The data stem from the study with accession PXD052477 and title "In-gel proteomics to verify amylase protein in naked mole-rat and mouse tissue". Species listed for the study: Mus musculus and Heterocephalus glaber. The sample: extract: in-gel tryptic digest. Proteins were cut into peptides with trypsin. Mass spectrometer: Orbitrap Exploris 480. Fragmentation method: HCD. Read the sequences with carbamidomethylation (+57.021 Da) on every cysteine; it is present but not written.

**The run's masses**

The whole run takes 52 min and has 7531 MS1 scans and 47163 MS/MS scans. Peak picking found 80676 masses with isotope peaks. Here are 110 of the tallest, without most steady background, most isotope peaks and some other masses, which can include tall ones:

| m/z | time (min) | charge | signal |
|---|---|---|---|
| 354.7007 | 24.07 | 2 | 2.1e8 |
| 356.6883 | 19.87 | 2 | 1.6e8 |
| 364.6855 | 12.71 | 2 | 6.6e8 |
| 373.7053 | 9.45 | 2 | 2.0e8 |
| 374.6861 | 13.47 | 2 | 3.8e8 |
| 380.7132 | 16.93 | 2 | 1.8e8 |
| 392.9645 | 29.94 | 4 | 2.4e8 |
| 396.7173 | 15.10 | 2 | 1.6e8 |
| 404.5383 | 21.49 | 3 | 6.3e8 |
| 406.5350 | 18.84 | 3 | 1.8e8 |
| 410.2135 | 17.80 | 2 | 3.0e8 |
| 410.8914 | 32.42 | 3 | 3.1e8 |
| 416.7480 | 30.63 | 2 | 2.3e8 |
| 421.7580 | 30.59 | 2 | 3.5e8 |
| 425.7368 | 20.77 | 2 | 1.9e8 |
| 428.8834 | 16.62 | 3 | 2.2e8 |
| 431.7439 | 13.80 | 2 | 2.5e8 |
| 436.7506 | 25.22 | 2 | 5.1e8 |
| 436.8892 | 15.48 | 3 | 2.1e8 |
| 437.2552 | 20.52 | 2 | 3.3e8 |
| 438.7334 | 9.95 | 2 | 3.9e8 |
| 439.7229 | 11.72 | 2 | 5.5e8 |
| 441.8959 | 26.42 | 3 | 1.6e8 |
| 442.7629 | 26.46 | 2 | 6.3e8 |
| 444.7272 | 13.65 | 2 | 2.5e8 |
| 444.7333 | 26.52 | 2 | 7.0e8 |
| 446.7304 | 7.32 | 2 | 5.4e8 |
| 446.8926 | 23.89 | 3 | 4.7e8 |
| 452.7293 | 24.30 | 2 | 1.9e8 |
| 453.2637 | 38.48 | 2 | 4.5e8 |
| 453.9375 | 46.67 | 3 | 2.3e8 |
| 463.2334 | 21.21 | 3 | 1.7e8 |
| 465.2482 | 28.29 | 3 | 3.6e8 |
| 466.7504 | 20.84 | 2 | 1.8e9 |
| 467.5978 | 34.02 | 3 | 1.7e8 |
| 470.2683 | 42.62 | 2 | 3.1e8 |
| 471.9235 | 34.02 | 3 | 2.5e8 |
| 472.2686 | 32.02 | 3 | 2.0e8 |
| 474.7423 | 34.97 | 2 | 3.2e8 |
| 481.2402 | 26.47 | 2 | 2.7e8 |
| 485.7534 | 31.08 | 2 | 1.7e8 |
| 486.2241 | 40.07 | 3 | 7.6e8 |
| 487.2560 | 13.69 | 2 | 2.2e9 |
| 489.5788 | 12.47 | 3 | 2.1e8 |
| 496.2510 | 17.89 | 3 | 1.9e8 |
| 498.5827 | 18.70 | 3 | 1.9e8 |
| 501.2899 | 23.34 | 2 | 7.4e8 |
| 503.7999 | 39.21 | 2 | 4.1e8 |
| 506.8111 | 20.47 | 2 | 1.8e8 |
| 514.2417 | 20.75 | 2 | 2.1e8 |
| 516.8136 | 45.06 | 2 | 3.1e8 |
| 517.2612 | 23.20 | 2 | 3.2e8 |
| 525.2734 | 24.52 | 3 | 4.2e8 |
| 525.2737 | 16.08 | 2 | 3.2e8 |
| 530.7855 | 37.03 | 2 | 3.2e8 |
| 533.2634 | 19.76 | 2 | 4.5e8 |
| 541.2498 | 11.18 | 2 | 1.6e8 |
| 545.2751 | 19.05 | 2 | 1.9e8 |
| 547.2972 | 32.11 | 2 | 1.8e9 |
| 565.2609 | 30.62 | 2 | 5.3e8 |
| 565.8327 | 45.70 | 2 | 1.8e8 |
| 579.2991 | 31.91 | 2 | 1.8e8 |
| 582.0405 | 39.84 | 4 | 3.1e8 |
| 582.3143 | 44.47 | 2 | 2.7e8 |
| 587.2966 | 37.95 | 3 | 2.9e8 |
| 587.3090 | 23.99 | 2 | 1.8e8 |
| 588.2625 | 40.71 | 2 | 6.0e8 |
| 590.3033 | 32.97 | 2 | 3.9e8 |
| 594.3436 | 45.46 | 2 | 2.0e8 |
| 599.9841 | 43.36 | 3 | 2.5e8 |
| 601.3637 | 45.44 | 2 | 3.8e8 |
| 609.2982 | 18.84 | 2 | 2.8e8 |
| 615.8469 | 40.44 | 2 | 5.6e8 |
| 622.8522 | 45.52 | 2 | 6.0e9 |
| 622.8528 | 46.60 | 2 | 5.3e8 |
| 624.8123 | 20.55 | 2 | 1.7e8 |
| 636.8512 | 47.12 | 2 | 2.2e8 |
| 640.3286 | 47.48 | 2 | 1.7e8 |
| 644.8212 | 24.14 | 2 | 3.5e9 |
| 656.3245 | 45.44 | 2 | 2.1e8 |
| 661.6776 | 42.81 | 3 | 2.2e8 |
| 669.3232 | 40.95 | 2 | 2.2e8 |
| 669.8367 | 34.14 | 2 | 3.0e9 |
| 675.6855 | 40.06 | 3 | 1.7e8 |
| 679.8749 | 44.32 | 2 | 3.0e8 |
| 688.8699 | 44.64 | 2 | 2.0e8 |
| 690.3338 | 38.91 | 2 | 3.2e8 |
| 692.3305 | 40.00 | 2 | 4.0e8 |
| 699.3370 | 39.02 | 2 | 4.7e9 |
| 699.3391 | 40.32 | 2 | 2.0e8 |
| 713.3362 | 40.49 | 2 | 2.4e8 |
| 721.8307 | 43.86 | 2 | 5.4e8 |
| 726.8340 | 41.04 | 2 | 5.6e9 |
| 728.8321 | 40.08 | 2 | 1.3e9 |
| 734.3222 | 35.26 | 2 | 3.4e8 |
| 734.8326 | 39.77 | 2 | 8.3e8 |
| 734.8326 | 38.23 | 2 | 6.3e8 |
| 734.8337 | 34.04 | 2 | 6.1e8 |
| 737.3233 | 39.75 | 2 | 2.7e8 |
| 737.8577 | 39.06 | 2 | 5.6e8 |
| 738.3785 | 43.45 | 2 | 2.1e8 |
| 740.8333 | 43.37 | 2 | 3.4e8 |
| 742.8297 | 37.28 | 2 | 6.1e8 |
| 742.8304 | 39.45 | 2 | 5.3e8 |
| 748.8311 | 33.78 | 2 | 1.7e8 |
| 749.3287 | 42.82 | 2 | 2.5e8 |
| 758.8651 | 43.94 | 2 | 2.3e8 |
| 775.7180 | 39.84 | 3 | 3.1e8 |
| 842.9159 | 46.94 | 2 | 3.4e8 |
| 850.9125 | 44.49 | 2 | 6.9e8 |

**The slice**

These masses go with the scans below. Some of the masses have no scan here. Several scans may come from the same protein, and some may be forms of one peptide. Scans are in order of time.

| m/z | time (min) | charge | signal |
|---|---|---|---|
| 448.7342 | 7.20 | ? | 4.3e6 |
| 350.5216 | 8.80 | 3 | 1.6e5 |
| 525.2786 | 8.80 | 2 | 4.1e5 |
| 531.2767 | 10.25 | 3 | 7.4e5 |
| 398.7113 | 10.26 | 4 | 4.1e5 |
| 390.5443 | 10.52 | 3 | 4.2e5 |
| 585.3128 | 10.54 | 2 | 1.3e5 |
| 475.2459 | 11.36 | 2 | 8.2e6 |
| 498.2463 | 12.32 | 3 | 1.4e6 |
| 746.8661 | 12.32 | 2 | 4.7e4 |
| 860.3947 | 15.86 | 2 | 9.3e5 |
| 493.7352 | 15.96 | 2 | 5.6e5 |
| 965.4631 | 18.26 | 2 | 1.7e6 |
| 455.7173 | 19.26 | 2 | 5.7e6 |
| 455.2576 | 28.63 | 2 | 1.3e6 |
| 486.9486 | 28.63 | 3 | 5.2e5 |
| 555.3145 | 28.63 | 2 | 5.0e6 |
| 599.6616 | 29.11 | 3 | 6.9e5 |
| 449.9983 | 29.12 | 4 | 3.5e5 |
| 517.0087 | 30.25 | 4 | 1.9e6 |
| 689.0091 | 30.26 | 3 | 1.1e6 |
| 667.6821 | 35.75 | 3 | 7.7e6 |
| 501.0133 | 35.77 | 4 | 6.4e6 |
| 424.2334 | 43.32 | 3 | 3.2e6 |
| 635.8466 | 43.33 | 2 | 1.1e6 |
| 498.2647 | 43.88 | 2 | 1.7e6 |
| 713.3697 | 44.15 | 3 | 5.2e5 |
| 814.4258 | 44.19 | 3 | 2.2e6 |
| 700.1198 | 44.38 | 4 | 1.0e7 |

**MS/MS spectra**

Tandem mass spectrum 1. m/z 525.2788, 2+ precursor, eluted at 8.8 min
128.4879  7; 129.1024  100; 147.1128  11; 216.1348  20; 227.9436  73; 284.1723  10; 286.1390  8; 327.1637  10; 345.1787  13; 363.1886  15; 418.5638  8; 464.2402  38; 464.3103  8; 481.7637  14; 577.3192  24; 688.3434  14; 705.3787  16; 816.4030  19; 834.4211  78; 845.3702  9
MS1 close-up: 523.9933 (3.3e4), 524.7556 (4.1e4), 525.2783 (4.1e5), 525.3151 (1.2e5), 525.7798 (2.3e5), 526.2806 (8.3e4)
Identified fragments: y1 at 147.11, y3 at 363.19, y4 at 464.24, y5 at 577.32, y6 at 705.38, y7 at 834.42, y8++ at 481.76, b2 at 216.13, b3 at 345.18, y1-H2O at 129.10, y6-NH3 at 688.34, y7-H2O at 816.40, b3-H2O at 327.16
Leading candidate: SKEQLTSEK - 0.99
From: Calpastatin (Cast, A0AAX6SS16, Heterocephalus glaber)

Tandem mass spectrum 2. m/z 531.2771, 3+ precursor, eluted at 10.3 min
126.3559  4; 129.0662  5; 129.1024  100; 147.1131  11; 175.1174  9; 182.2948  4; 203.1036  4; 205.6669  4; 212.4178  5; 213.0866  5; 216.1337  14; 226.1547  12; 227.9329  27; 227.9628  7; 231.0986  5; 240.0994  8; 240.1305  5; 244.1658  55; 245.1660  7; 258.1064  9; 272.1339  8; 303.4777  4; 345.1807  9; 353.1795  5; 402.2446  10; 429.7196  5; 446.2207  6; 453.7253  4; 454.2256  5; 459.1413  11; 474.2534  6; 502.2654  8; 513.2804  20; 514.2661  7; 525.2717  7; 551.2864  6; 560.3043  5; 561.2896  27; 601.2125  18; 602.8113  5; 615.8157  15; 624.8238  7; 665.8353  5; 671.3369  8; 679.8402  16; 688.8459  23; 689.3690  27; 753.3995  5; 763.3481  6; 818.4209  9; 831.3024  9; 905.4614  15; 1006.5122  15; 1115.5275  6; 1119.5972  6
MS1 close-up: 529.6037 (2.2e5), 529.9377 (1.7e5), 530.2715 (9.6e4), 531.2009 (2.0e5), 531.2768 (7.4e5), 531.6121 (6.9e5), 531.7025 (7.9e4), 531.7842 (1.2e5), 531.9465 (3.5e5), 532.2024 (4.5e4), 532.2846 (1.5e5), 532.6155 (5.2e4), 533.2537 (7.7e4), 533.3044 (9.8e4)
Relative to scan 1, the neutral mass is about 542.27 Da heavier. The peaks in common include that scan's b2, b3 and y1. Shifted by that mass: that scan's y3 to 905.46 (y8 here), y4 to 1006.51 (y9 here), y5 to 1119.60 (y10 here).
Identified fragments: y1 at 147.11, y2 at 244.17, y4 at 474.25, y5 at 561.29, y7 at 818.42, y8 at 905.46, y9 at 1006.51, y10 at 1119.60, y10++ at 560.30, y12++ at 688.85, y13+++ at 502.27, b2 at 216.13, b3 at 345.18, y1-H2O at 129.10, y2-H2O at 226.15, y10-H2O++ at 551.29, y11-NH3++ at 615.82, y12-H2O++ at 679.84, b12-H2O++ at 665.84, p-H2O+++ at 525.27
Leading candidate: SKEQLTSEKSTEPK - 0.99
From: Calpastatin (Cast, A0AAX6SS16, Heterocephalus glaber)

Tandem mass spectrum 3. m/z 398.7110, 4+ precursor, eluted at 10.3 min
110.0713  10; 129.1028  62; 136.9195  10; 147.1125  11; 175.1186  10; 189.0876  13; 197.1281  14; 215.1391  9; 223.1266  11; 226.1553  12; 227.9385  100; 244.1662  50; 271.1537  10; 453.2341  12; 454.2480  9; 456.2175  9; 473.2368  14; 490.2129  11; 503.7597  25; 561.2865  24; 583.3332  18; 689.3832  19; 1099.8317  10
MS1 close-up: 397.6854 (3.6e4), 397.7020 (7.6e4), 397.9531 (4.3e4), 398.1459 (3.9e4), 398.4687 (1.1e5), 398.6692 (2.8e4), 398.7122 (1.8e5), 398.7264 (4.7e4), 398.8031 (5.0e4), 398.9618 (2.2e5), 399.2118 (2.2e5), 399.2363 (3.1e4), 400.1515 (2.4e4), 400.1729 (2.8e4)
The same neutral mass as scan 2, in a different charge state and at about the same time. The peaks in common include that scan's y1, y2 and y5.
Identified fragments: y1 at 147.11, y2 at 244.17, y5 at 561.29, y6 at 689.38, y8++ at 453.23, y9++ at 503.76, b4 at 473.24, y1-H2O at 129.10, y2-H2O at 226.16
Leading candidate: SKEQLTSEKSTEPK - 0.99
From: Calpastatin (Cast, A0AAX6SS16, Heterocephalus glaber)

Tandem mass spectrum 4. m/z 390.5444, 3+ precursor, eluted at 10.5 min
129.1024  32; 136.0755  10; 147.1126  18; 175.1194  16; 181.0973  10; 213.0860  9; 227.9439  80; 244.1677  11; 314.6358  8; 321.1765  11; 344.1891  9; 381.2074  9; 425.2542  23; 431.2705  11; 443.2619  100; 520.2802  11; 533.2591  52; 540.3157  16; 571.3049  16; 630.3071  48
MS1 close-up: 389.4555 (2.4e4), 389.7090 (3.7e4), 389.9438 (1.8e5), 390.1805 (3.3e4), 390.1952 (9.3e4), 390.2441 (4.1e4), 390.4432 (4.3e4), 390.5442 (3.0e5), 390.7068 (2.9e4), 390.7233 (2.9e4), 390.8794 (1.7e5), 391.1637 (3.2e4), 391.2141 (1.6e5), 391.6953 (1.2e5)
Identified fragments: y1 at 147.11, y3 at 321.18, y5 at 533.26, y6 at 630.31, b5 at 443.26, b6 at 540.32, y1-H2O at 129.10, b5-H2O at 425.25, internal PD at 213.09
Leading candidate: KGVTGPPPDSSK - 0.90
From: Calpastatin (Cast, A0AAX6SS16, Heterocephalus glaber)

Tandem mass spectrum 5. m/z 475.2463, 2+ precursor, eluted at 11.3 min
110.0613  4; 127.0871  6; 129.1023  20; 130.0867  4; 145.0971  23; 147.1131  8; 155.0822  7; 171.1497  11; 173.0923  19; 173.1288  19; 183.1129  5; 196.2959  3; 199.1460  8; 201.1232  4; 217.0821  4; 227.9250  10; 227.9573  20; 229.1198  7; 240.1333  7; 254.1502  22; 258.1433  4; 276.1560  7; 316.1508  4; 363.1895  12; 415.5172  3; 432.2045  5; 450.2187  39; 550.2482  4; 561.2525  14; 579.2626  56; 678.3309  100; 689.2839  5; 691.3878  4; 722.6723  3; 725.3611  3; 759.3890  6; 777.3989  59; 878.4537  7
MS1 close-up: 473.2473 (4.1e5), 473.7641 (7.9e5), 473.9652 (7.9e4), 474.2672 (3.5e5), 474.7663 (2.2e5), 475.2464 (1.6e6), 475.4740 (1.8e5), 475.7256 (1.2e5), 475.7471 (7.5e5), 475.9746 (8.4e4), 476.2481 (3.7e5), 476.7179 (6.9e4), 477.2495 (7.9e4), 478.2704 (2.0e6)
Identified fragments: y1 at 147.11, y2 at 276.16, y3 at 363.19, y4 at 450.22, y5 at 579.26, y6 at 678.33, y7 at 777.40, y8 at 878.45, b2 at 173.09, y1-H2O at 129.10, y1-NH3 at 130.09, y2-H2O at 258.14, y5-H2O at 561.25, y7-H2O at 759.39, b2-H2O at 155.08, b3-H2O at 254.15, a2 at 145.10, internal VV-CO at 171.15, internal TV-CO at 173.13, internal TV-H2O at 183.11, internal VV at 199.15, internal TV at 201.12, internal ES at 217.08, internal VE at 229.12, internal VES at 316.15
Leading candidate: ATVVESSEK - 0.99
From: 14-3-3 protein gamma (Ywhag, P61982, Mus musculus)

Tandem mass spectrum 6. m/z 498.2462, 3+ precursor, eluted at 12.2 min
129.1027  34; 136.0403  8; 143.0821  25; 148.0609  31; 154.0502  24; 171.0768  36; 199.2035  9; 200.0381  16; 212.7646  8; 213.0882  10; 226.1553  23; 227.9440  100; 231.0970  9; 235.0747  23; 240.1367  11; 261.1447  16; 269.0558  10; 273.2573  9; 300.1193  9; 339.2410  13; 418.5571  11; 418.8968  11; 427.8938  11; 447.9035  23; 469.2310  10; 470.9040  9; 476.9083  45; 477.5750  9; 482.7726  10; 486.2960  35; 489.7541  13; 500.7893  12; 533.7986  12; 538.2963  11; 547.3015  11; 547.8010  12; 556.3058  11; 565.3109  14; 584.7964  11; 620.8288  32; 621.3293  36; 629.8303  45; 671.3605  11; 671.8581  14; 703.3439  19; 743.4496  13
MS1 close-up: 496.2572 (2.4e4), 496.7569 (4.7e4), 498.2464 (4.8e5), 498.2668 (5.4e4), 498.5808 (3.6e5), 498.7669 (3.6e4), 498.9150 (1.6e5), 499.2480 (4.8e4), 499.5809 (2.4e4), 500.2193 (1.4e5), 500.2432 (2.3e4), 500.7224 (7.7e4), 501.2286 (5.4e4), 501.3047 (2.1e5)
Identified fragments: y1 at 148.06, y2 at 261.14, y4 at 486.30, y8++ at 500.79, y9++ at 565.31, y10++ at 629.83, y11++ at 703.34, b2 at 235.07, y9-H2O++ at 556.31, y10-H2O++ at 620.83, b2-CH4SO at 171.08, b3-CH4SO at 300.12, internal PKL at 339.24, y10-H2O++ isotope at 621.33
Leading candidate: SM[Oxidation]EEEKEKPKLE - 0.99
From: Androgen-induced gene 1 protein isoform X2 (AIG1, A0A0P6JFW6, Heterocephalus glaber)

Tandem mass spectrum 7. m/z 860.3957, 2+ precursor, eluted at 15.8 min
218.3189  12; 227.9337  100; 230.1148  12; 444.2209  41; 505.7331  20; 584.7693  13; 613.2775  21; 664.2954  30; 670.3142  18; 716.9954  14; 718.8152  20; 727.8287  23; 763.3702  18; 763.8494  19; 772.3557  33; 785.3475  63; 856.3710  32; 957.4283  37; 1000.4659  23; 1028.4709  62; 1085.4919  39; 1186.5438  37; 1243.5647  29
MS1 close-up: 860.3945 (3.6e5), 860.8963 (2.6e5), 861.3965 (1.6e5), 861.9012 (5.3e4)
Identified fragments: y9 at 763.37, b4 at 444.22, b6 at 670.31, b7 at 785.35, b8 at 856.37, b9 at 957.43, b10 at 1028.47, b11 at 1085.49, b12 at 1186.54, b13 at 1243.56, b16++ at 772.36, y3-H2O at 230.11, b10-H2O++ at 505.73, b12-H2O++ at 584.77, b13-H2O++ at 613.28, b14-NH3++ at 664.30, b15-H2O++ at 727.83, b16-NH3++ at 763.85
Leading candidate: SREAPEDATAGTGTQAAS - 0.99
From: Dihydropyrimidinase isoform X2 (Dpys, A0AAX6TCQ7, Heterocephalus glaber)

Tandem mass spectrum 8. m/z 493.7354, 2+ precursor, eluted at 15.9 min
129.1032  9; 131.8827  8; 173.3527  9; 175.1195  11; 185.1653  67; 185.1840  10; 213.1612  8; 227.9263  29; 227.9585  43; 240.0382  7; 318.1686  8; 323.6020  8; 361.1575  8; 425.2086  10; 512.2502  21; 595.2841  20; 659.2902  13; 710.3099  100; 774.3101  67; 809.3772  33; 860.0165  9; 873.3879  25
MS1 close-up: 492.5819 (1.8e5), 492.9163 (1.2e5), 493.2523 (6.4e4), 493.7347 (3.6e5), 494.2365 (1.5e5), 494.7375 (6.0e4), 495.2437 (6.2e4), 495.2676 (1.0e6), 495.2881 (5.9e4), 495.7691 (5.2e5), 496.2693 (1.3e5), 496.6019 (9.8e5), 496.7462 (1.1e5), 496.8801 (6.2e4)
Identified fragments: y1 at 175.12, y3 at 425.21, y4 at 512.25, y5 at 659.29, y6 at 774.31, y7 at 873.39, b2 at 213.16, y5-CH4SO at 595.28, a2 at 185.17
Leading candidate: IVDM[Oxidation]SYSR - 0.99
From: 15-oxoprostaglandin 13-reductase (Zadh2, A0AAX6PYK7, Heterocephalus glaber)

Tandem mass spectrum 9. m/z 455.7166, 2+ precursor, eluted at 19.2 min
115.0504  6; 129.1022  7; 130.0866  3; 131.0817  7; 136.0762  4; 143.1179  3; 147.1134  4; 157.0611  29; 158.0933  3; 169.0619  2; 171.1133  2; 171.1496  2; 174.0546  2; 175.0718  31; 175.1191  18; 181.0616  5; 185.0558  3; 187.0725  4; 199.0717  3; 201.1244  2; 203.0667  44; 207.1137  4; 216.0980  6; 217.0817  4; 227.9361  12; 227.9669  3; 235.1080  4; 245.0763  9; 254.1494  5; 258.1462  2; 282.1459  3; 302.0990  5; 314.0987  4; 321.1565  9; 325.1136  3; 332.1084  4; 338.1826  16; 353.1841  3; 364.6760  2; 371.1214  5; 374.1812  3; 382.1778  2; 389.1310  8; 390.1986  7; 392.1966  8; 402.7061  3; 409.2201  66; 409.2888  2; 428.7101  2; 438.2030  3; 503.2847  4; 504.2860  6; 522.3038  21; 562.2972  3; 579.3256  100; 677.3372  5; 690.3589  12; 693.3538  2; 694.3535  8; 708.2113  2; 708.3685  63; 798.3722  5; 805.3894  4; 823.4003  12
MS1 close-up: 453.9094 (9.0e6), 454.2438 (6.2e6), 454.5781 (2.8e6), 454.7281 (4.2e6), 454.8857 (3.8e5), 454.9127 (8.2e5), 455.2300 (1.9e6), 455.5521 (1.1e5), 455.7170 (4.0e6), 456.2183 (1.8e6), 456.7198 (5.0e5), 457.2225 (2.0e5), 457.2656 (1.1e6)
Identified fragments: y1 at 175.12, y2 at 338.18, y3 at 409.22, y4 at 522.30, y5 at 579.33, y6 at 708.37, y7 at 823.40, b2 at 203.07, b3 at 332.11, b4 at 389.13, y1-NH3 at 158.09, y2-NH3 at 321.16, y3-NH3 at 392.20, y5-NH3 at 562.30, y6-H2O at 690.36, y7-H2O at 805.39, b2-H2O at 185.06, b3-H2O at 314.10, b4-H2O at 371.12, a2 at 175.07, internal GI-CO at 143.12, internal EG-H2O at 169.06, internal GI at 171.11, internal EG at 187.07, internal AY-CO at 207.11, internal DE-CO at 217.08, internal AY at 235.11, internal DE at 245.08, internal DEG at 302.10, imm(Y) at 136.08
Leading candidate: SDEGIAYR - 0.99
From: Peroxiredoxin-2 (Prdx2, G5BYX0, Heterocephalus glaber)

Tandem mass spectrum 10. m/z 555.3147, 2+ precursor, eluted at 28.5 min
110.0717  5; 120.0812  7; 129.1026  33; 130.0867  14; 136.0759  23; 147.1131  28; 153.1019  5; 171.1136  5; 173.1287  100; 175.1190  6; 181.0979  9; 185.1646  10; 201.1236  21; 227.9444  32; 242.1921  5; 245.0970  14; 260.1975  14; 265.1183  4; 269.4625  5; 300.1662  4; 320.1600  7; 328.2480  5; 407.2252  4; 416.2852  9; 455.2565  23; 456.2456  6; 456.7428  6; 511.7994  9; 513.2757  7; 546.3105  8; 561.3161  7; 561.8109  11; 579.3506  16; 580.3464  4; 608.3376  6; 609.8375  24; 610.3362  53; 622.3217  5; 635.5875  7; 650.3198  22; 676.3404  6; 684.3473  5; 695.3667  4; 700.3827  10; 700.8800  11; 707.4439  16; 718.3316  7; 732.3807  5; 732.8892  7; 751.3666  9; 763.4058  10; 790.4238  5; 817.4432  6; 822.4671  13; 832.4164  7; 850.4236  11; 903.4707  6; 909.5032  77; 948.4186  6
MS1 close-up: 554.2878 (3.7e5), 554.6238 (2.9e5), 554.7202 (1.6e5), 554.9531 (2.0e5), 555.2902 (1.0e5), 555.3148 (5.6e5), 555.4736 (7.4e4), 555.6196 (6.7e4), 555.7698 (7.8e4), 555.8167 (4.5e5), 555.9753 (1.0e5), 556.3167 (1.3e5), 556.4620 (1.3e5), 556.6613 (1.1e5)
Identified fragments: y1 at 147.11, y2 at 260.20, y4 at 416.29, y5 at 579.35, y6 at 707.44, y7 at 822.47, y8 at 909.50, y8++ at 455.26, y9++ at 511.80, b2 at 201.12, b7 at 751.37, b8 at 850.42, y1-H2O at 129.10, y1-NH3 at 130.09, b6-H2O at 676.34, b8-H2O at 832.42, a2 at 173.13, p-H2O++ at 546.31, internal YGV at 320.16, imm(Y) at 136.08
Leading candidate: SLSDKYGVLK - 0.99
From: Peroxiredoxin-2 (Prdx2, G5BYX0, Heterocephalus glaber)

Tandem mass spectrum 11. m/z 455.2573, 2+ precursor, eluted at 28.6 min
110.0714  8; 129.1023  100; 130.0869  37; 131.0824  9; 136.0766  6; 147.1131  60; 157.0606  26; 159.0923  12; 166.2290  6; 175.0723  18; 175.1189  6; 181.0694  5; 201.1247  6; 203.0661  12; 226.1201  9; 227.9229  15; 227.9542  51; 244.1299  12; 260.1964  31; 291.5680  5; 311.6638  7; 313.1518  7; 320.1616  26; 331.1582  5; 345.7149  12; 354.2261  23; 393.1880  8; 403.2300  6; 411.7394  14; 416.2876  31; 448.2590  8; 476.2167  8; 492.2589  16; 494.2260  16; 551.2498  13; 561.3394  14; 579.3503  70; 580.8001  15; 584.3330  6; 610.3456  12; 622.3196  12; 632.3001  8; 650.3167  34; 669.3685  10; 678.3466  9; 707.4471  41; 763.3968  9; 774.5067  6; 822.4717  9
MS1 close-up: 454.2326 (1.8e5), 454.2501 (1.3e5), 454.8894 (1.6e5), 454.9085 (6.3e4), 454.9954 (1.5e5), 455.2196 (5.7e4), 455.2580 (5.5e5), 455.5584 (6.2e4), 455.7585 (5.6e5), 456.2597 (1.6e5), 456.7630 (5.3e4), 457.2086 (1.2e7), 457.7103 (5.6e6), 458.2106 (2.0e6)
Relative to scan 10, the neutral mass is about 200.11 Da lighter. The two peak together, so the shorter may have broken off the longer in the ion source. The peaks in common include scan 10's y1, y2, y4, y5, y6 and y7. Shifted by that mass, divided by the ion's charge: scan 10's b7 to 551.25 (b5 here), b8 to 650.32 (b6 here), y9++ to 411.74 (y7++ here).
Identified fragments: y1 at 147.11, y2 at 260.20, y4 at 416.29, y5 at 579.35, y6 at 707.45, y6++ at 354.23, y7 at 822.47, y7++ at 411.74, b2 at 203.07, b3 at 331.16, b4 at 494.23, b5 at 551.25, b6 at 650.32, b7 at 763.40, y1-H2O at 129.10, y1-NH3 at 130.09, y6-NH3++ at 345.71, y7-NH3++ at 403.23, b3-H2O at 313.15, b4-H2O at 476.22, b6-H2O at 632.30, a2 at 175.07, a6 at 622.32, internal DK at 244.13, internal YGV at 320.16, internal KYGV at 448.26, imm(Y) at 136.08
Leading candidate: SDKYGVLK - 0.99
From: Peroxiredoxin-2 (Prdx2, G5BYX0, Heterocephalus glaber)

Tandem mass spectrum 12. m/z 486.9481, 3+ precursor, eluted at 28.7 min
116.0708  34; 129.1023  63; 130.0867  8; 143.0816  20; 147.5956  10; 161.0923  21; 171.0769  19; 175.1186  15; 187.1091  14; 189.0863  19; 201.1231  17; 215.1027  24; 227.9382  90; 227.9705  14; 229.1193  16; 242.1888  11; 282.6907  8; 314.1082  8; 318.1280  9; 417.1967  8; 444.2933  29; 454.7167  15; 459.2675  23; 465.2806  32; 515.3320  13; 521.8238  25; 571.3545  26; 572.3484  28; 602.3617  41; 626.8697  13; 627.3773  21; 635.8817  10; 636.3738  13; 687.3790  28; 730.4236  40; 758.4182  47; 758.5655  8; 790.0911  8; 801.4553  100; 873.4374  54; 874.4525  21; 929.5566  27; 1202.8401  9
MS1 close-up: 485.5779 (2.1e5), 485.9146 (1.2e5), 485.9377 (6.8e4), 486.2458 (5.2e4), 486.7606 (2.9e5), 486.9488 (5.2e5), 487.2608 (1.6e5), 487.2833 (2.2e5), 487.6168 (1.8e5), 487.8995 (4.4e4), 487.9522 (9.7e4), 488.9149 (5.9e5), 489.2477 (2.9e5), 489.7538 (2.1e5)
Identified fragments: y1 at 175.12, y4 at 444.29, y5 at 515.33, y6 at 602.36, y7 at 730.42, y8 at 801.46, y9 at 929.56, y9++ at 465.28, y10++ at 521.82, y11++ at 571.35, y12++ at 635.88, b2 at 189.09, b3 at 318.13, b4 at 417.20, y12-H2O++ at 626.87, b2-H2O at 171.08, a2 at 161.09, internal EV-CO at 201.12, internal EV at 229.12, internal LK at 242.19
Leading candidate: STEVLKAQSAGVIR - 0.99
From: Calpastatin (Cast, A0AAX6SS16, Heterocephalus glaber)

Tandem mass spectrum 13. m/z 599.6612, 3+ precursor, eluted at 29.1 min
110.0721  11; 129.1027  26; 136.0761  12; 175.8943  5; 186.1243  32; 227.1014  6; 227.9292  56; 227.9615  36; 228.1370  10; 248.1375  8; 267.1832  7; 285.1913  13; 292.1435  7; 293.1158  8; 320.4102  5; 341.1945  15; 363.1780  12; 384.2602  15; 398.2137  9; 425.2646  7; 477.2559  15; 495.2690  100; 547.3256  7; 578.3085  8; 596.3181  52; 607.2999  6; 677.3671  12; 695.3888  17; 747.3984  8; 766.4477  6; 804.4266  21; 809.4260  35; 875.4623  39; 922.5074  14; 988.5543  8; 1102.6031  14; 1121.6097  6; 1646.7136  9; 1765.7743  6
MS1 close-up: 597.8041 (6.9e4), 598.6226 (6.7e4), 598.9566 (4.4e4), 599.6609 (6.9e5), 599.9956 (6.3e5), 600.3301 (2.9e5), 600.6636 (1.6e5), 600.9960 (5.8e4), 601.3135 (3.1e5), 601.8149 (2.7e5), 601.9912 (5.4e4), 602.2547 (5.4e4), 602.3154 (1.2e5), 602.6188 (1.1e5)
Identified fragments: y3 at 341.19, y4 at 398.21, y5 at 495.27, y5++ at 248.14, y6 at 596.32, y7 at 695.39, y8 at 809.43, y9 at 922.51, y12 at 1121.61, b2 at 186.12, b3 at 285.19, b4 at 384.26, b5 at 547.33, b7 at 747.40, b8 at 804.43, b9 at 875.46, b10 at 988.55, b11 at 1102.60, y1-H2O at 129.10, y6-H2O at 578.31, y7-H2O at 677.37, b3-H2O at 267.18, internal LN at 228.14, internal PGH at 292.14, internal YE at 293.12, imm(H) at 110.07, imm(Y) at 136.08
Leading candidate: GKVVYEAGALNVTPGHGK - 0.99
From: Dihydropyrimidinase isoform X2 (Dpys, A0AAX6TCQ7, Heterocephalus glaber)

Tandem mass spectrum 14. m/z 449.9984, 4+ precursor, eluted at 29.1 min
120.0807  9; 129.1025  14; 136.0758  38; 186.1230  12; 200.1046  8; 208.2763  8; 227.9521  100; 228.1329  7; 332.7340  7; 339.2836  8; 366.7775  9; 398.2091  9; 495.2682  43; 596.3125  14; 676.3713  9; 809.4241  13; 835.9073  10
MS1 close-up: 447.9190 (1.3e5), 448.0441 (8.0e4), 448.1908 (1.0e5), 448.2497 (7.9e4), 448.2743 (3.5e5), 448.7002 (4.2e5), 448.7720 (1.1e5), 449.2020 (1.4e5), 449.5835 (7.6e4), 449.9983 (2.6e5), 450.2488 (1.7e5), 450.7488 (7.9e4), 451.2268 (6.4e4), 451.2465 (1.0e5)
The same neutral mass as scan 13, at another charge and at about the same time. The peaks in common include that scan's b2, y4, y5, y6 and y8.
Identified fragments: y4 at 398.21, y5 at 495.27, y6 at 596.31, y8 at 809.42, b2 at 186.12, b6 at 676.37, y1-H2O at 129.10, internal LN at 228.13, imm(Y) at 136.08
Leading candidate: GKVVYEAGALNVTPGHGK - 0.90
From: Dihydropyrimidinase isoform X2 (Dpys, A0AAX6TCQ7, Heterocephalus glaber)

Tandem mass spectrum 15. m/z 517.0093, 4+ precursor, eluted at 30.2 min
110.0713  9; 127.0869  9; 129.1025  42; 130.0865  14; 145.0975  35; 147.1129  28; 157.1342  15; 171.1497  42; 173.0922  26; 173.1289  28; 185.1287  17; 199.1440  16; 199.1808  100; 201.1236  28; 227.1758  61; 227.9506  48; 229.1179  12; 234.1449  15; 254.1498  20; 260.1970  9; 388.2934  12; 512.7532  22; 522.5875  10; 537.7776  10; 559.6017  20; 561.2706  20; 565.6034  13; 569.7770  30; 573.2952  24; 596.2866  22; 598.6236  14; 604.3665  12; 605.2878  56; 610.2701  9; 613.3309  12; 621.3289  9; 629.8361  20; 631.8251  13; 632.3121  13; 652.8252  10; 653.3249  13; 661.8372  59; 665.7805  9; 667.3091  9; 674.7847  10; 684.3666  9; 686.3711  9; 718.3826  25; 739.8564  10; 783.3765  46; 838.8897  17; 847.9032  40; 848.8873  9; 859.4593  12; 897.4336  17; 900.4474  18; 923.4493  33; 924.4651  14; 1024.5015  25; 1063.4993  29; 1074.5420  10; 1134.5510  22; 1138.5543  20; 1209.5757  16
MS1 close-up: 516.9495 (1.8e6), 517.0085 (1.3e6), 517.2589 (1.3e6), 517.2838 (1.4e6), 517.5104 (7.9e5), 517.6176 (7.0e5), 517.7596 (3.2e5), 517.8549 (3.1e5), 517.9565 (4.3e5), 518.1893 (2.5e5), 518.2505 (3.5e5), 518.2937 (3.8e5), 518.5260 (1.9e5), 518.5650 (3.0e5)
Identified fragments: y1 at 147.11, y2 at 234.14, y5 at 613.33, y6 at 684.37, y8 at 900.45, y9 at 1063.50, y10 at 1134.55, y11++ at 631.83, y13++ at 739.86, y14++ at 783.38, y14+++ at 522.59, y15++ at 847.90, y15+++ at 565.60, y16++ at 897.43, y16+++ at 598.62, b2 at 173.09, y1-H2O at 129.10, y1-NH3 at 130.09, y15-H2O++ at 838.89, b3-H2O at 254.15, a2 at 145.10, p-NH3++++ at 512.75, imm(H) at 110.07
Leading candidate: ATVVESSEKAYSEAHEISK - 0.99
From: 14-3-3 protein gamma (Ywhag, P61982, Mus musculus)

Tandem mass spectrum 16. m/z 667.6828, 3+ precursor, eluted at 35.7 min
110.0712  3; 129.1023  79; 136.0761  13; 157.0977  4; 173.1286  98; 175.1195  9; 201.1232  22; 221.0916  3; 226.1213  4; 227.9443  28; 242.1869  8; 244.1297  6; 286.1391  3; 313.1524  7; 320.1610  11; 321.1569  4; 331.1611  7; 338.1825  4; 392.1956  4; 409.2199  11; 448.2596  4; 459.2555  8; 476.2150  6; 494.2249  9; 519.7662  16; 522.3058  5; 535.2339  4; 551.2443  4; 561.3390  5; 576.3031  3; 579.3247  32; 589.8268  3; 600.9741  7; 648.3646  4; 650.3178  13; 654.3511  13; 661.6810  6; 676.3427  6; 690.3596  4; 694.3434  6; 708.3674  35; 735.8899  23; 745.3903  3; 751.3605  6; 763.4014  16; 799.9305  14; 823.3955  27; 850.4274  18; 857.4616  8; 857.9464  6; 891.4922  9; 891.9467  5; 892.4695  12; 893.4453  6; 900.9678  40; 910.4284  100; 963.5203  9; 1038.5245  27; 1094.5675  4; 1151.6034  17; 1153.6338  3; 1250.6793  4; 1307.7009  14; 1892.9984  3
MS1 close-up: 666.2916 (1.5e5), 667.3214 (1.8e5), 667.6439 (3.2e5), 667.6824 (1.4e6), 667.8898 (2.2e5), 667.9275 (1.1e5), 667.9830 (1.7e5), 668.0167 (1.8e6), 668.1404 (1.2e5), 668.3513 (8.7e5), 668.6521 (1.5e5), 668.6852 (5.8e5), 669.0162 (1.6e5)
Compared with scan 10, this peptide measures about 891.41 Da heavier. Recurring here: that scan's b2, b7 and b8. Shifted by that mass, divided by the ion's charge: scan 10's y1 to 1038.52 (y9 here), y2 to 1151.60 (y10 here), y4 to 1307.70 (y12 here), y8++ to 900.97 (y16++ here).
Identified fragments: y1 at 175.12, y2 at 338.18, y3 at 409.22, y4 at 522.31, y5 at 579.32, y6 at 708.37, y7 at 823.40, y8 at 910.43, y9 at 1038.52, y9++ at 519.77, y10 at 1151.60, y10++ at 576.30, y11 at 1250.68, y12 at 1307.70, y12++ at 654.35, y13++ at 735.89, y14++ at 799.93, y16++ at 900.97, y16+++ at 600.97, b2 at 201.12, b6 at 694.34, b7 at 751.36, b8 at 850.43, b9 at 963.52, b11++ at 589.83, y2-NH3 at 321.16, y3-NH3 at 392.20, y6-H2O at 690.36, y16-H2O++ at 891.95, a2 at 173.13, p-H2O+++ at 661.68, internal GV-CO at 129.10, internal GV at 157.10, internal YG at 221.09, internal LK at 242.19, internal DK at 244.13, internal SDK-H2O at 313.15, internal YGV at 320.16, internal SDK at 331.16, internal KYGV at 448.26, internal SDKY at 494.22, imm(Y) at 136.08
Leading candidate: SLSDKYGVLKSDEGIAYR - 0.99
From: Peroxiredoxin-2 (Prdx2, G5BYX0, Heterocephalus glaber)

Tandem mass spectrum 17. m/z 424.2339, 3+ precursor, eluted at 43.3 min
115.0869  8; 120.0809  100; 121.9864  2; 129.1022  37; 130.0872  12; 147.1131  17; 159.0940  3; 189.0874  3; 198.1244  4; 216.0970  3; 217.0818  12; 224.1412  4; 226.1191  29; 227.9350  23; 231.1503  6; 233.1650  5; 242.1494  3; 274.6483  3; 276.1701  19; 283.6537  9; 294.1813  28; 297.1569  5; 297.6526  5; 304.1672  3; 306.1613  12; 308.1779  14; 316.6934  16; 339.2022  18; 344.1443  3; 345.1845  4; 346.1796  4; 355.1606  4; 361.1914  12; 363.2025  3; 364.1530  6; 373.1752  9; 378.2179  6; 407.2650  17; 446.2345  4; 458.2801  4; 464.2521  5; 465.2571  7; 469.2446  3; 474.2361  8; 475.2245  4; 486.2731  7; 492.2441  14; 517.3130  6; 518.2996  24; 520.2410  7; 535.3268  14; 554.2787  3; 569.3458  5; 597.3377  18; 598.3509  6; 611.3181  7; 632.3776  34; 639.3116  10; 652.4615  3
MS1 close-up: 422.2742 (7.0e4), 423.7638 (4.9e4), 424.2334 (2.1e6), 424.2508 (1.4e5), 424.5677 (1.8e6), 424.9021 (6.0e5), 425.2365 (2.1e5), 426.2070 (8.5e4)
Identified fragments: y1 at 147.11, y2 at 294.18, y3 at 407.27, y4 at 535.33, y5 at 632.38, y5++ at 316.69, b2 at 276.17, b3 at 363.20, b4 at 492.24, b5 at 639.31, y1-H2O at 129.10, y1-NH3 at 130.09, y4-H2O at 517.31, y4-NH3 at 518.30, y5-NH3++ at 308.18, y7-NH3++ at 446.23, b3-NH3 at 346.18, b4-H2O at 474.24, b4-NH3 at 475.22, b9-NH3++ at 554.28, a4 at 464.25, a5 at 611.32, internal SE-CO at 189.09, internal PQ-CO at 198.12, internal SE at 217.08, internal PQ at 226.12, internal QL at 242.15, internal PQL at 339.20, internal SEF at 364.15, internal FPQL at 486.27, imm(F) at 120.08
Leading candidate: FKSEFPQLFK - 0.99
From: Histidine-rich glycoprotein (Hrg, G5BT87, Heterocephalus glaber)

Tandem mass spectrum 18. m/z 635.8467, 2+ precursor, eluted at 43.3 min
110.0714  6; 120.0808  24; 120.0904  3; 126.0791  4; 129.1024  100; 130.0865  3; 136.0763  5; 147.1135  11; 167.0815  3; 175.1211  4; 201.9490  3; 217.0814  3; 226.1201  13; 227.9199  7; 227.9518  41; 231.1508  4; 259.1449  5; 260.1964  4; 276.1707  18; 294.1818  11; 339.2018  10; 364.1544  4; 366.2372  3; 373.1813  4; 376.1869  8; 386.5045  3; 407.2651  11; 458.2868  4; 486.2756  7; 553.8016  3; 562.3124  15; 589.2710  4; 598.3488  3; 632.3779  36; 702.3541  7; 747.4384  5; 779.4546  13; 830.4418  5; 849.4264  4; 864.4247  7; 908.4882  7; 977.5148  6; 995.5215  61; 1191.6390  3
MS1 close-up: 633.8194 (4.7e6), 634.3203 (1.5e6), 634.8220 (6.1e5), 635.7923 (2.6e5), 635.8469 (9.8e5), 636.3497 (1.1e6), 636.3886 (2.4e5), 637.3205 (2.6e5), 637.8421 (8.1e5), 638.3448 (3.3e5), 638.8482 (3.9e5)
Same neutral mass as scan 17, at another charge and at about the same time. The peaks in common include that scan's b2, y1, y2, y3 and y5.
Identified fragments: y1 at 147.11, y2 at 294.18, y3 at 407.27, y5 at 632.38, y6 at 779.45, y7 at 908.49, y8 at 995.52, y9++ at 562.31, b2 at 276.17, b7 at 864.42, b8 at 977.51, y1-H2O at 129.10, y1-NH3 at 130.09, y9-NH3++ at 553.80, b2-NH3 at 259.14, internal SE at 217.08, internal PQ at 226.12, internal PQL at 339.20, internal FPQL at 486.28, imm(F) at 120.08
Leading candidate: FKSEFPQLFK - 0.99
From: Histidine-rich glycoprotein (Hrg, G5BT87, Heterocephalus glaber)

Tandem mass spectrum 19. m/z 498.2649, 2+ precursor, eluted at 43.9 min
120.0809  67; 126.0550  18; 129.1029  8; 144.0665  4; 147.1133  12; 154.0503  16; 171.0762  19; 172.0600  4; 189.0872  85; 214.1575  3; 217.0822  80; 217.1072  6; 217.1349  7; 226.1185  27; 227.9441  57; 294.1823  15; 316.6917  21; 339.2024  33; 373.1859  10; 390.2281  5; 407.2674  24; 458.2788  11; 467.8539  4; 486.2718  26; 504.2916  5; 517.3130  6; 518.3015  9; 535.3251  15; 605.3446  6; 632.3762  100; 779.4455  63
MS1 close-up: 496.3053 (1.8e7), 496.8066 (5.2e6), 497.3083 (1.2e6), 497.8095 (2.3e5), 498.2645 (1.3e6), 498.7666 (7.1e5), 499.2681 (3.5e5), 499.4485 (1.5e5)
Compared with scan 18, the neutral mass is about 275.16 Da lighter. The peaks in common include scan 18's y1, y2, y3, y5 and y6.
Identified fragments: y1 at 147.11, y2 at 294.18, y3 at 407.27, y4 at 535.33, y5 at 632.38, y5++ at 316.69, y6 at 779.45, y6++ at 390.23, b2 at 217.08, y1-H2O at 129.10, y4-H2O at 517.31, y4-NH3 at 518.30, a2 at 189.09, internal PQ at 226.12, internal PQL at 339.20, internal FPQ at 373.19, internal FPQL at 486.27, imm(F) at 120.08
Leading candidate: SEFPQLFK - 0.99
From: Histidine-rich glycoprotein (Hrg, G5BT87, Heterocephalus glaber)

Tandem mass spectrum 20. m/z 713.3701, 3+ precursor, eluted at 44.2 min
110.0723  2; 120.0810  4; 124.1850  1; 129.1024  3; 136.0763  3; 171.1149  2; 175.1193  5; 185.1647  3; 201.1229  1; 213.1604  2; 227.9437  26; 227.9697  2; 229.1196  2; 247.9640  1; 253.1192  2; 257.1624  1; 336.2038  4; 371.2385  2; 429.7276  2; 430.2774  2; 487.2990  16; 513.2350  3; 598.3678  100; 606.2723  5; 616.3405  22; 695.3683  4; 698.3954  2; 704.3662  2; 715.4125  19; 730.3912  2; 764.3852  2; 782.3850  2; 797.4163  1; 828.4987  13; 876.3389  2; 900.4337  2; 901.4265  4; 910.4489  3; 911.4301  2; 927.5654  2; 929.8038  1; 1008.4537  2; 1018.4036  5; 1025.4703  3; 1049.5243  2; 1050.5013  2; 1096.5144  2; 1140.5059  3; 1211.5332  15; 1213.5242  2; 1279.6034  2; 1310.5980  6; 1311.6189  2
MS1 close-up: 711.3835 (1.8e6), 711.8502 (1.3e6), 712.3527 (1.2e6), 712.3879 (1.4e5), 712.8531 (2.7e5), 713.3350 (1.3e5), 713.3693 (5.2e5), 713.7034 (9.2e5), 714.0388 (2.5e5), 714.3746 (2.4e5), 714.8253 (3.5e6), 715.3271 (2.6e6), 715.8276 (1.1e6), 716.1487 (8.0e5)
Identified fragments: y1 at 175.12, y4 at 430.28, y5 at 487.30, y6 at 616.34, y7 at 715.41, y8 at 828.50, y9 at 927.57, b3 at 336.20, b7 at 782.39, b8 at 910.45, b9 at 1025.47, b9++ at 513.24, b10 at 1096.51, b11 at 1211.53, b11++ at 606.27, b12 at 1310.60, y2-NH3 at 257.16, b9-NH3 at 1008.45, internal VL-CO at 185.16, internal VE-CO at 201.12, internal VL at 213.16, internal VE at 229.12, imm(H) at 110.07, imm(F) at 120.08
Leading candidate: VVHPDFSQDADVLVEGGVVR - 0.99
From: Dihydropyrimidinase isoform X2 (Dpys, A0AAX6TCQ7, Heterocephalus glaber)

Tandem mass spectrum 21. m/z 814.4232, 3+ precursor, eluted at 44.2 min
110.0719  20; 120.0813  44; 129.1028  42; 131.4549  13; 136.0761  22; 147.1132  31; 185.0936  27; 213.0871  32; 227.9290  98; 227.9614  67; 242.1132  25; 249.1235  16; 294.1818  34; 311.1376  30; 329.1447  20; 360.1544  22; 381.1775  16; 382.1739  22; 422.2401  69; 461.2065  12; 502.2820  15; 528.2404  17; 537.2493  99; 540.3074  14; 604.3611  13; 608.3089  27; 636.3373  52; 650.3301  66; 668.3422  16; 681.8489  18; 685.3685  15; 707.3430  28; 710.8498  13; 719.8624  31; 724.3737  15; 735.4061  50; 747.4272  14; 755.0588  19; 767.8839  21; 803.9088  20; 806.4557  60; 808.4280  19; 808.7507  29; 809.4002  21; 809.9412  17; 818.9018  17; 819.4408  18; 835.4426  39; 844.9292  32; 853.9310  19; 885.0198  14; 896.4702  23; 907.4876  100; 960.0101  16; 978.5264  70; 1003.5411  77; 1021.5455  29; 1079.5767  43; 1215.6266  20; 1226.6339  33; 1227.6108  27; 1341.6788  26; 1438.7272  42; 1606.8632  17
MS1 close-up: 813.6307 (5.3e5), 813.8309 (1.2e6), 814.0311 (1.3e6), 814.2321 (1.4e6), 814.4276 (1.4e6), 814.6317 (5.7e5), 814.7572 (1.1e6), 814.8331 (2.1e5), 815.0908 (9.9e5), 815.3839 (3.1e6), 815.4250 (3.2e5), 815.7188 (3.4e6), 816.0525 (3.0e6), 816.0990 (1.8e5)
Identified fragments: y1 at 147.11, y2 at 294.18, y4 at 422.24, y6 at 636.34, y7 at 735.41, y8 at 806.46, y9 at 907.49, y10 at 978.53, y11 at 1079.58, y12 at 1226.63, y13 at 1341.68, y14 at 1438.73, y14++ at 719.86, y16++ at 803.91, y18++ at 896.47, y20++ at 1021.55, b2 at 185.09, b3 at 242.11, b4 at 329.14, b6 at 537.25, b7 at 650.33, b8 at 707.34, b9 at 835.44, b11 at 1003.54, b13 at 1215.63, b13++ at 608.31, b14++ at 681.85, b16++ at 767.88, b18++ at 853.93, y1-H2O at 129.10, y14-H2O++ at 710.85, b4-H2O at 311.14, b5-H2O at 382.17, b17-H2O++ at 809.40, b18-H2O++ at 844.93, p-H2O+++ at 808.43, p-NH3+++ at 808.75, internal PD at 213.09, internal FT at 249.12, internal PDF at 360.15, internal PAPD at 381.18, internal PDFT at 461.21, imm(H) at 110.07, imm(F) at 120.08
Leading candidate: [Acetyl]-AAGSAHIGKPAPDFTATAVVDGAFK - 0.99
From: Peroxiredoxin-2 (Prdx2, G5BYX0, Heterocephalus glaber)

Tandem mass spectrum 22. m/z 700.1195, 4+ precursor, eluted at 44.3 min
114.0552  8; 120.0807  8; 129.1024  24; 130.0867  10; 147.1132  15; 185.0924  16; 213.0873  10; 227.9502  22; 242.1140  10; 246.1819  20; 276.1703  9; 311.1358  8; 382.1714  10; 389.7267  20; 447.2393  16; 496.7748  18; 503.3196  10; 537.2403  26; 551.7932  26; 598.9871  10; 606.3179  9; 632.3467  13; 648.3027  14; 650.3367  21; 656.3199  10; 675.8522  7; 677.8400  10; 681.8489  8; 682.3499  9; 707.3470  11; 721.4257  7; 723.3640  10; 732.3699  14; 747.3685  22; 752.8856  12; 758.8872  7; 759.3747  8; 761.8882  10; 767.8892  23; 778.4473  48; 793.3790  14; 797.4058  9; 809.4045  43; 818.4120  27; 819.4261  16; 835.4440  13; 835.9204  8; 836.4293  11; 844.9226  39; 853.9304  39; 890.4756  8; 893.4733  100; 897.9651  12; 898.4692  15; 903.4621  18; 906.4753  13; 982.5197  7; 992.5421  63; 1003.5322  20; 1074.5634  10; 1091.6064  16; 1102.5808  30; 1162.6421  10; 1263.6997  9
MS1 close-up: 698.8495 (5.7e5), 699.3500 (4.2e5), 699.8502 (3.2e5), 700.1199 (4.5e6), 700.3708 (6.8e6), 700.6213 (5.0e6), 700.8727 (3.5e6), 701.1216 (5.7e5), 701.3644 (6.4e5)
Relative to scan 21, the neutral mass is about 356.20 Da heavier. Shared peaks include scan 21's b6, b8, b9, b11, b14++, b16++, b18++ and y1. Shifted by that mass: scan 21's y4 to 778.45 (y7 here), y6 to 992.54 (y9 here), y7 to 1091.61 (y10 here), y8 to 1162.64 (y11 here), y9 to 1263.70 (y12 here).
Identified fragments: y1 at 147.11, y2 at 246.18, y4 at 503.32, y6 at 721.43, y7 at 778.45, y7++ at 389.73, y8 at 893.47, y8++ at 447.24, y9 at 992.54, y9++ at 496.77, y10 at 1091.61, y11 at 1162.64, y12 at 1263.70, y12++ at 632.35, y17++ at 897.97, y17+++ at 598.99, y21++ at 1074.56, b1 at 114.06, b2 at 185.09, b3 at 242.11, b6 at 537.24, b8 at 707.35, b9 at 835.44, b11 at 1003.53, b14++ at 681.85, b15++ at 732.37, b16++ at 767.89, b17++ at 818.41, b18++ at 853.93, b19++ at 903.46, y1-H2O at 129.10, y1-NH3 at 130.09, b4-H2O at 311.14, b5-H2O at 382.17, b15-H2O++ at 723.36, b16-H2O++ at 758.89, b16-NH3++ at 759.37, b17-H2O++ at 809.40, b18-H2O++ at 844.92, internal PD at 213.09, internal FK at 276.17, imm(F) at 120.08, b14++ isotope at 682.35, y17++ isotope at 898.47
Leading candidate: [Acetyl]-AAGSAHIGKPAPDFTATAVVDGAFKEVK - 0.99
From: Peroxiredoxin-2 (Prdx2, G5BYX0, Heterocephalus glaber)

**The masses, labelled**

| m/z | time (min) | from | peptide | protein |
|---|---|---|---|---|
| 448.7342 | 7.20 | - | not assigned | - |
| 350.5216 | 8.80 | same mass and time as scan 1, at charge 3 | SKEQLTSEK | Cast |
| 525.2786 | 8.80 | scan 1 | SKEQLTSEK | Cast |
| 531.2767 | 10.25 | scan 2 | SKEQLTSEKSTEPK | Cast |
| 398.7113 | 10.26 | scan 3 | SKEQLTSEKSTEPK | Cast |
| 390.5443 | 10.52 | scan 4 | KGVTGPPPDSSK | Cast |
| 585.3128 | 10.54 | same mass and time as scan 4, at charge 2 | KGVTGPPPDSSK | Cast |
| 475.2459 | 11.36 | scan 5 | ATVVESSEK | Ywhag |
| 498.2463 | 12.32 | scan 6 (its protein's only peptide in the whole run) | SM[Oxidation]EEEKEKPKLE | AIG1 (rests on one peptide) |
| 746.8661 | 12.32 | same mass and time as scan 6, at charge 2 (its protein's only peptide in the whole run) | SM[Oxidation]EEEKEKPKLE | AIG1 (rests on one peptide) |
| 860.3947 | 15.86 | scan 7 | SREAPEDATAGTGTQAAS | Dpys |
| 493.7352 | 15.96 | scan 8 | IVDM[Oxidation]SYSR | Zadh2 |
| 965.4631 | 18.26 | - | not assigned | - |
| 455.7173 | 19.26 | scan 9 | SDEGIAYR | Prdx2 |
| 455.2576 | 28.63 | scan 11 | SDKYGVLK | Prdx2 |
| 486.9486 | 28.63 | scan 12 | STEVLKAQSAGVIR | Cast |
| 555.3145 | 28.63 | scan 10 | SLSDKYGVLK | Prdx2 |
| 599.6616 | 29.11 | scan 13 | GKVVYEAGALNVTPGHGK | Dpys |
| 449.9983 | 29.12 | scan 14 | GKVVYEAGALNVTPGHGK | Dpys |
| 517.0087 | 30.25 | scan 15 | ATVVESSEKAYSEAHEISK | Ywhag |
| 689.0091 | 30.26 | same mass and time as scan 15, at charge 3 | ATVVESSEKAYSEAHEISK | Ywhag |
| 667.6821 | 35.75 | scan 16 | SLSDKYGVLKSDEGIAYR | Prdx2 |
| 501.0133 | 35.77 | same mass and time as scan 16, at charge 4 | SLSDKYGVLKSDEGIAYR | Prdx2 |
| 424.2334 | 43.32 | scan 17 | FKSEFPQLFK | Hrg |
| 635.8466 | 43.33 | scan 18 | FKSEFPQLFK | Hrg |
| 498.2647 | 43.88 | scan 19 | SEFPQLFK | Hrg |
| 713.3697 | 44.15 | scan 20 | VVHPDFSQDADVLVEGGVVR | Dpys |
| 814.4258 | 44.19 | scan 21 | [Acetyl]-AAGSAHIGKPAPDFTATAVVDGAFK | Prdx2 |
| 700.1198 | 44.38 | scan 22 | [Acetyl]-AAGSAHIGKPAPDFTATAVVDGAFKEVK | Prdx2 |

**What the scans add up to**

- Scans 1, 2, 3, 4 and 12: 4 peptides of Calpastatin (Cast, A0AAX6SS16, Heterocephalus glaber). These scans cover residues 161-174, 287-298 and 330-343 of its 814 residues.
- Scans 5 and 15: 2 peptides of 14-3-3 protein gamma (Ywhag, P61982, Mus musculus). These scans cover residues 144-162 of its 247 residues.
- Scans 7, 13, 14 and 20: 3 peptides of Dihydropyrimidinase isoform X2 (Dpys, A0AAX6TCQ7, Heterocephalus glaber). These scans cover residues 11-30, 437-454 and 495-512 of its 512 residues.
- Scans 9, 10, 11, 16, 21 and 22: 6 peptides of Peroxiredoxin-2 (Prdx2, G5BYX0, Heterocephalus glaber). These scans cover residues 2-29 and 110-127 of its 198 residues.
- Scans 17, 18 and 19: 2 peptides of Histidine-rich glycoprotein (Hrg, G5BT87, Heterocephalus glaber). These scans cover residues 506-515 of its 523 residues.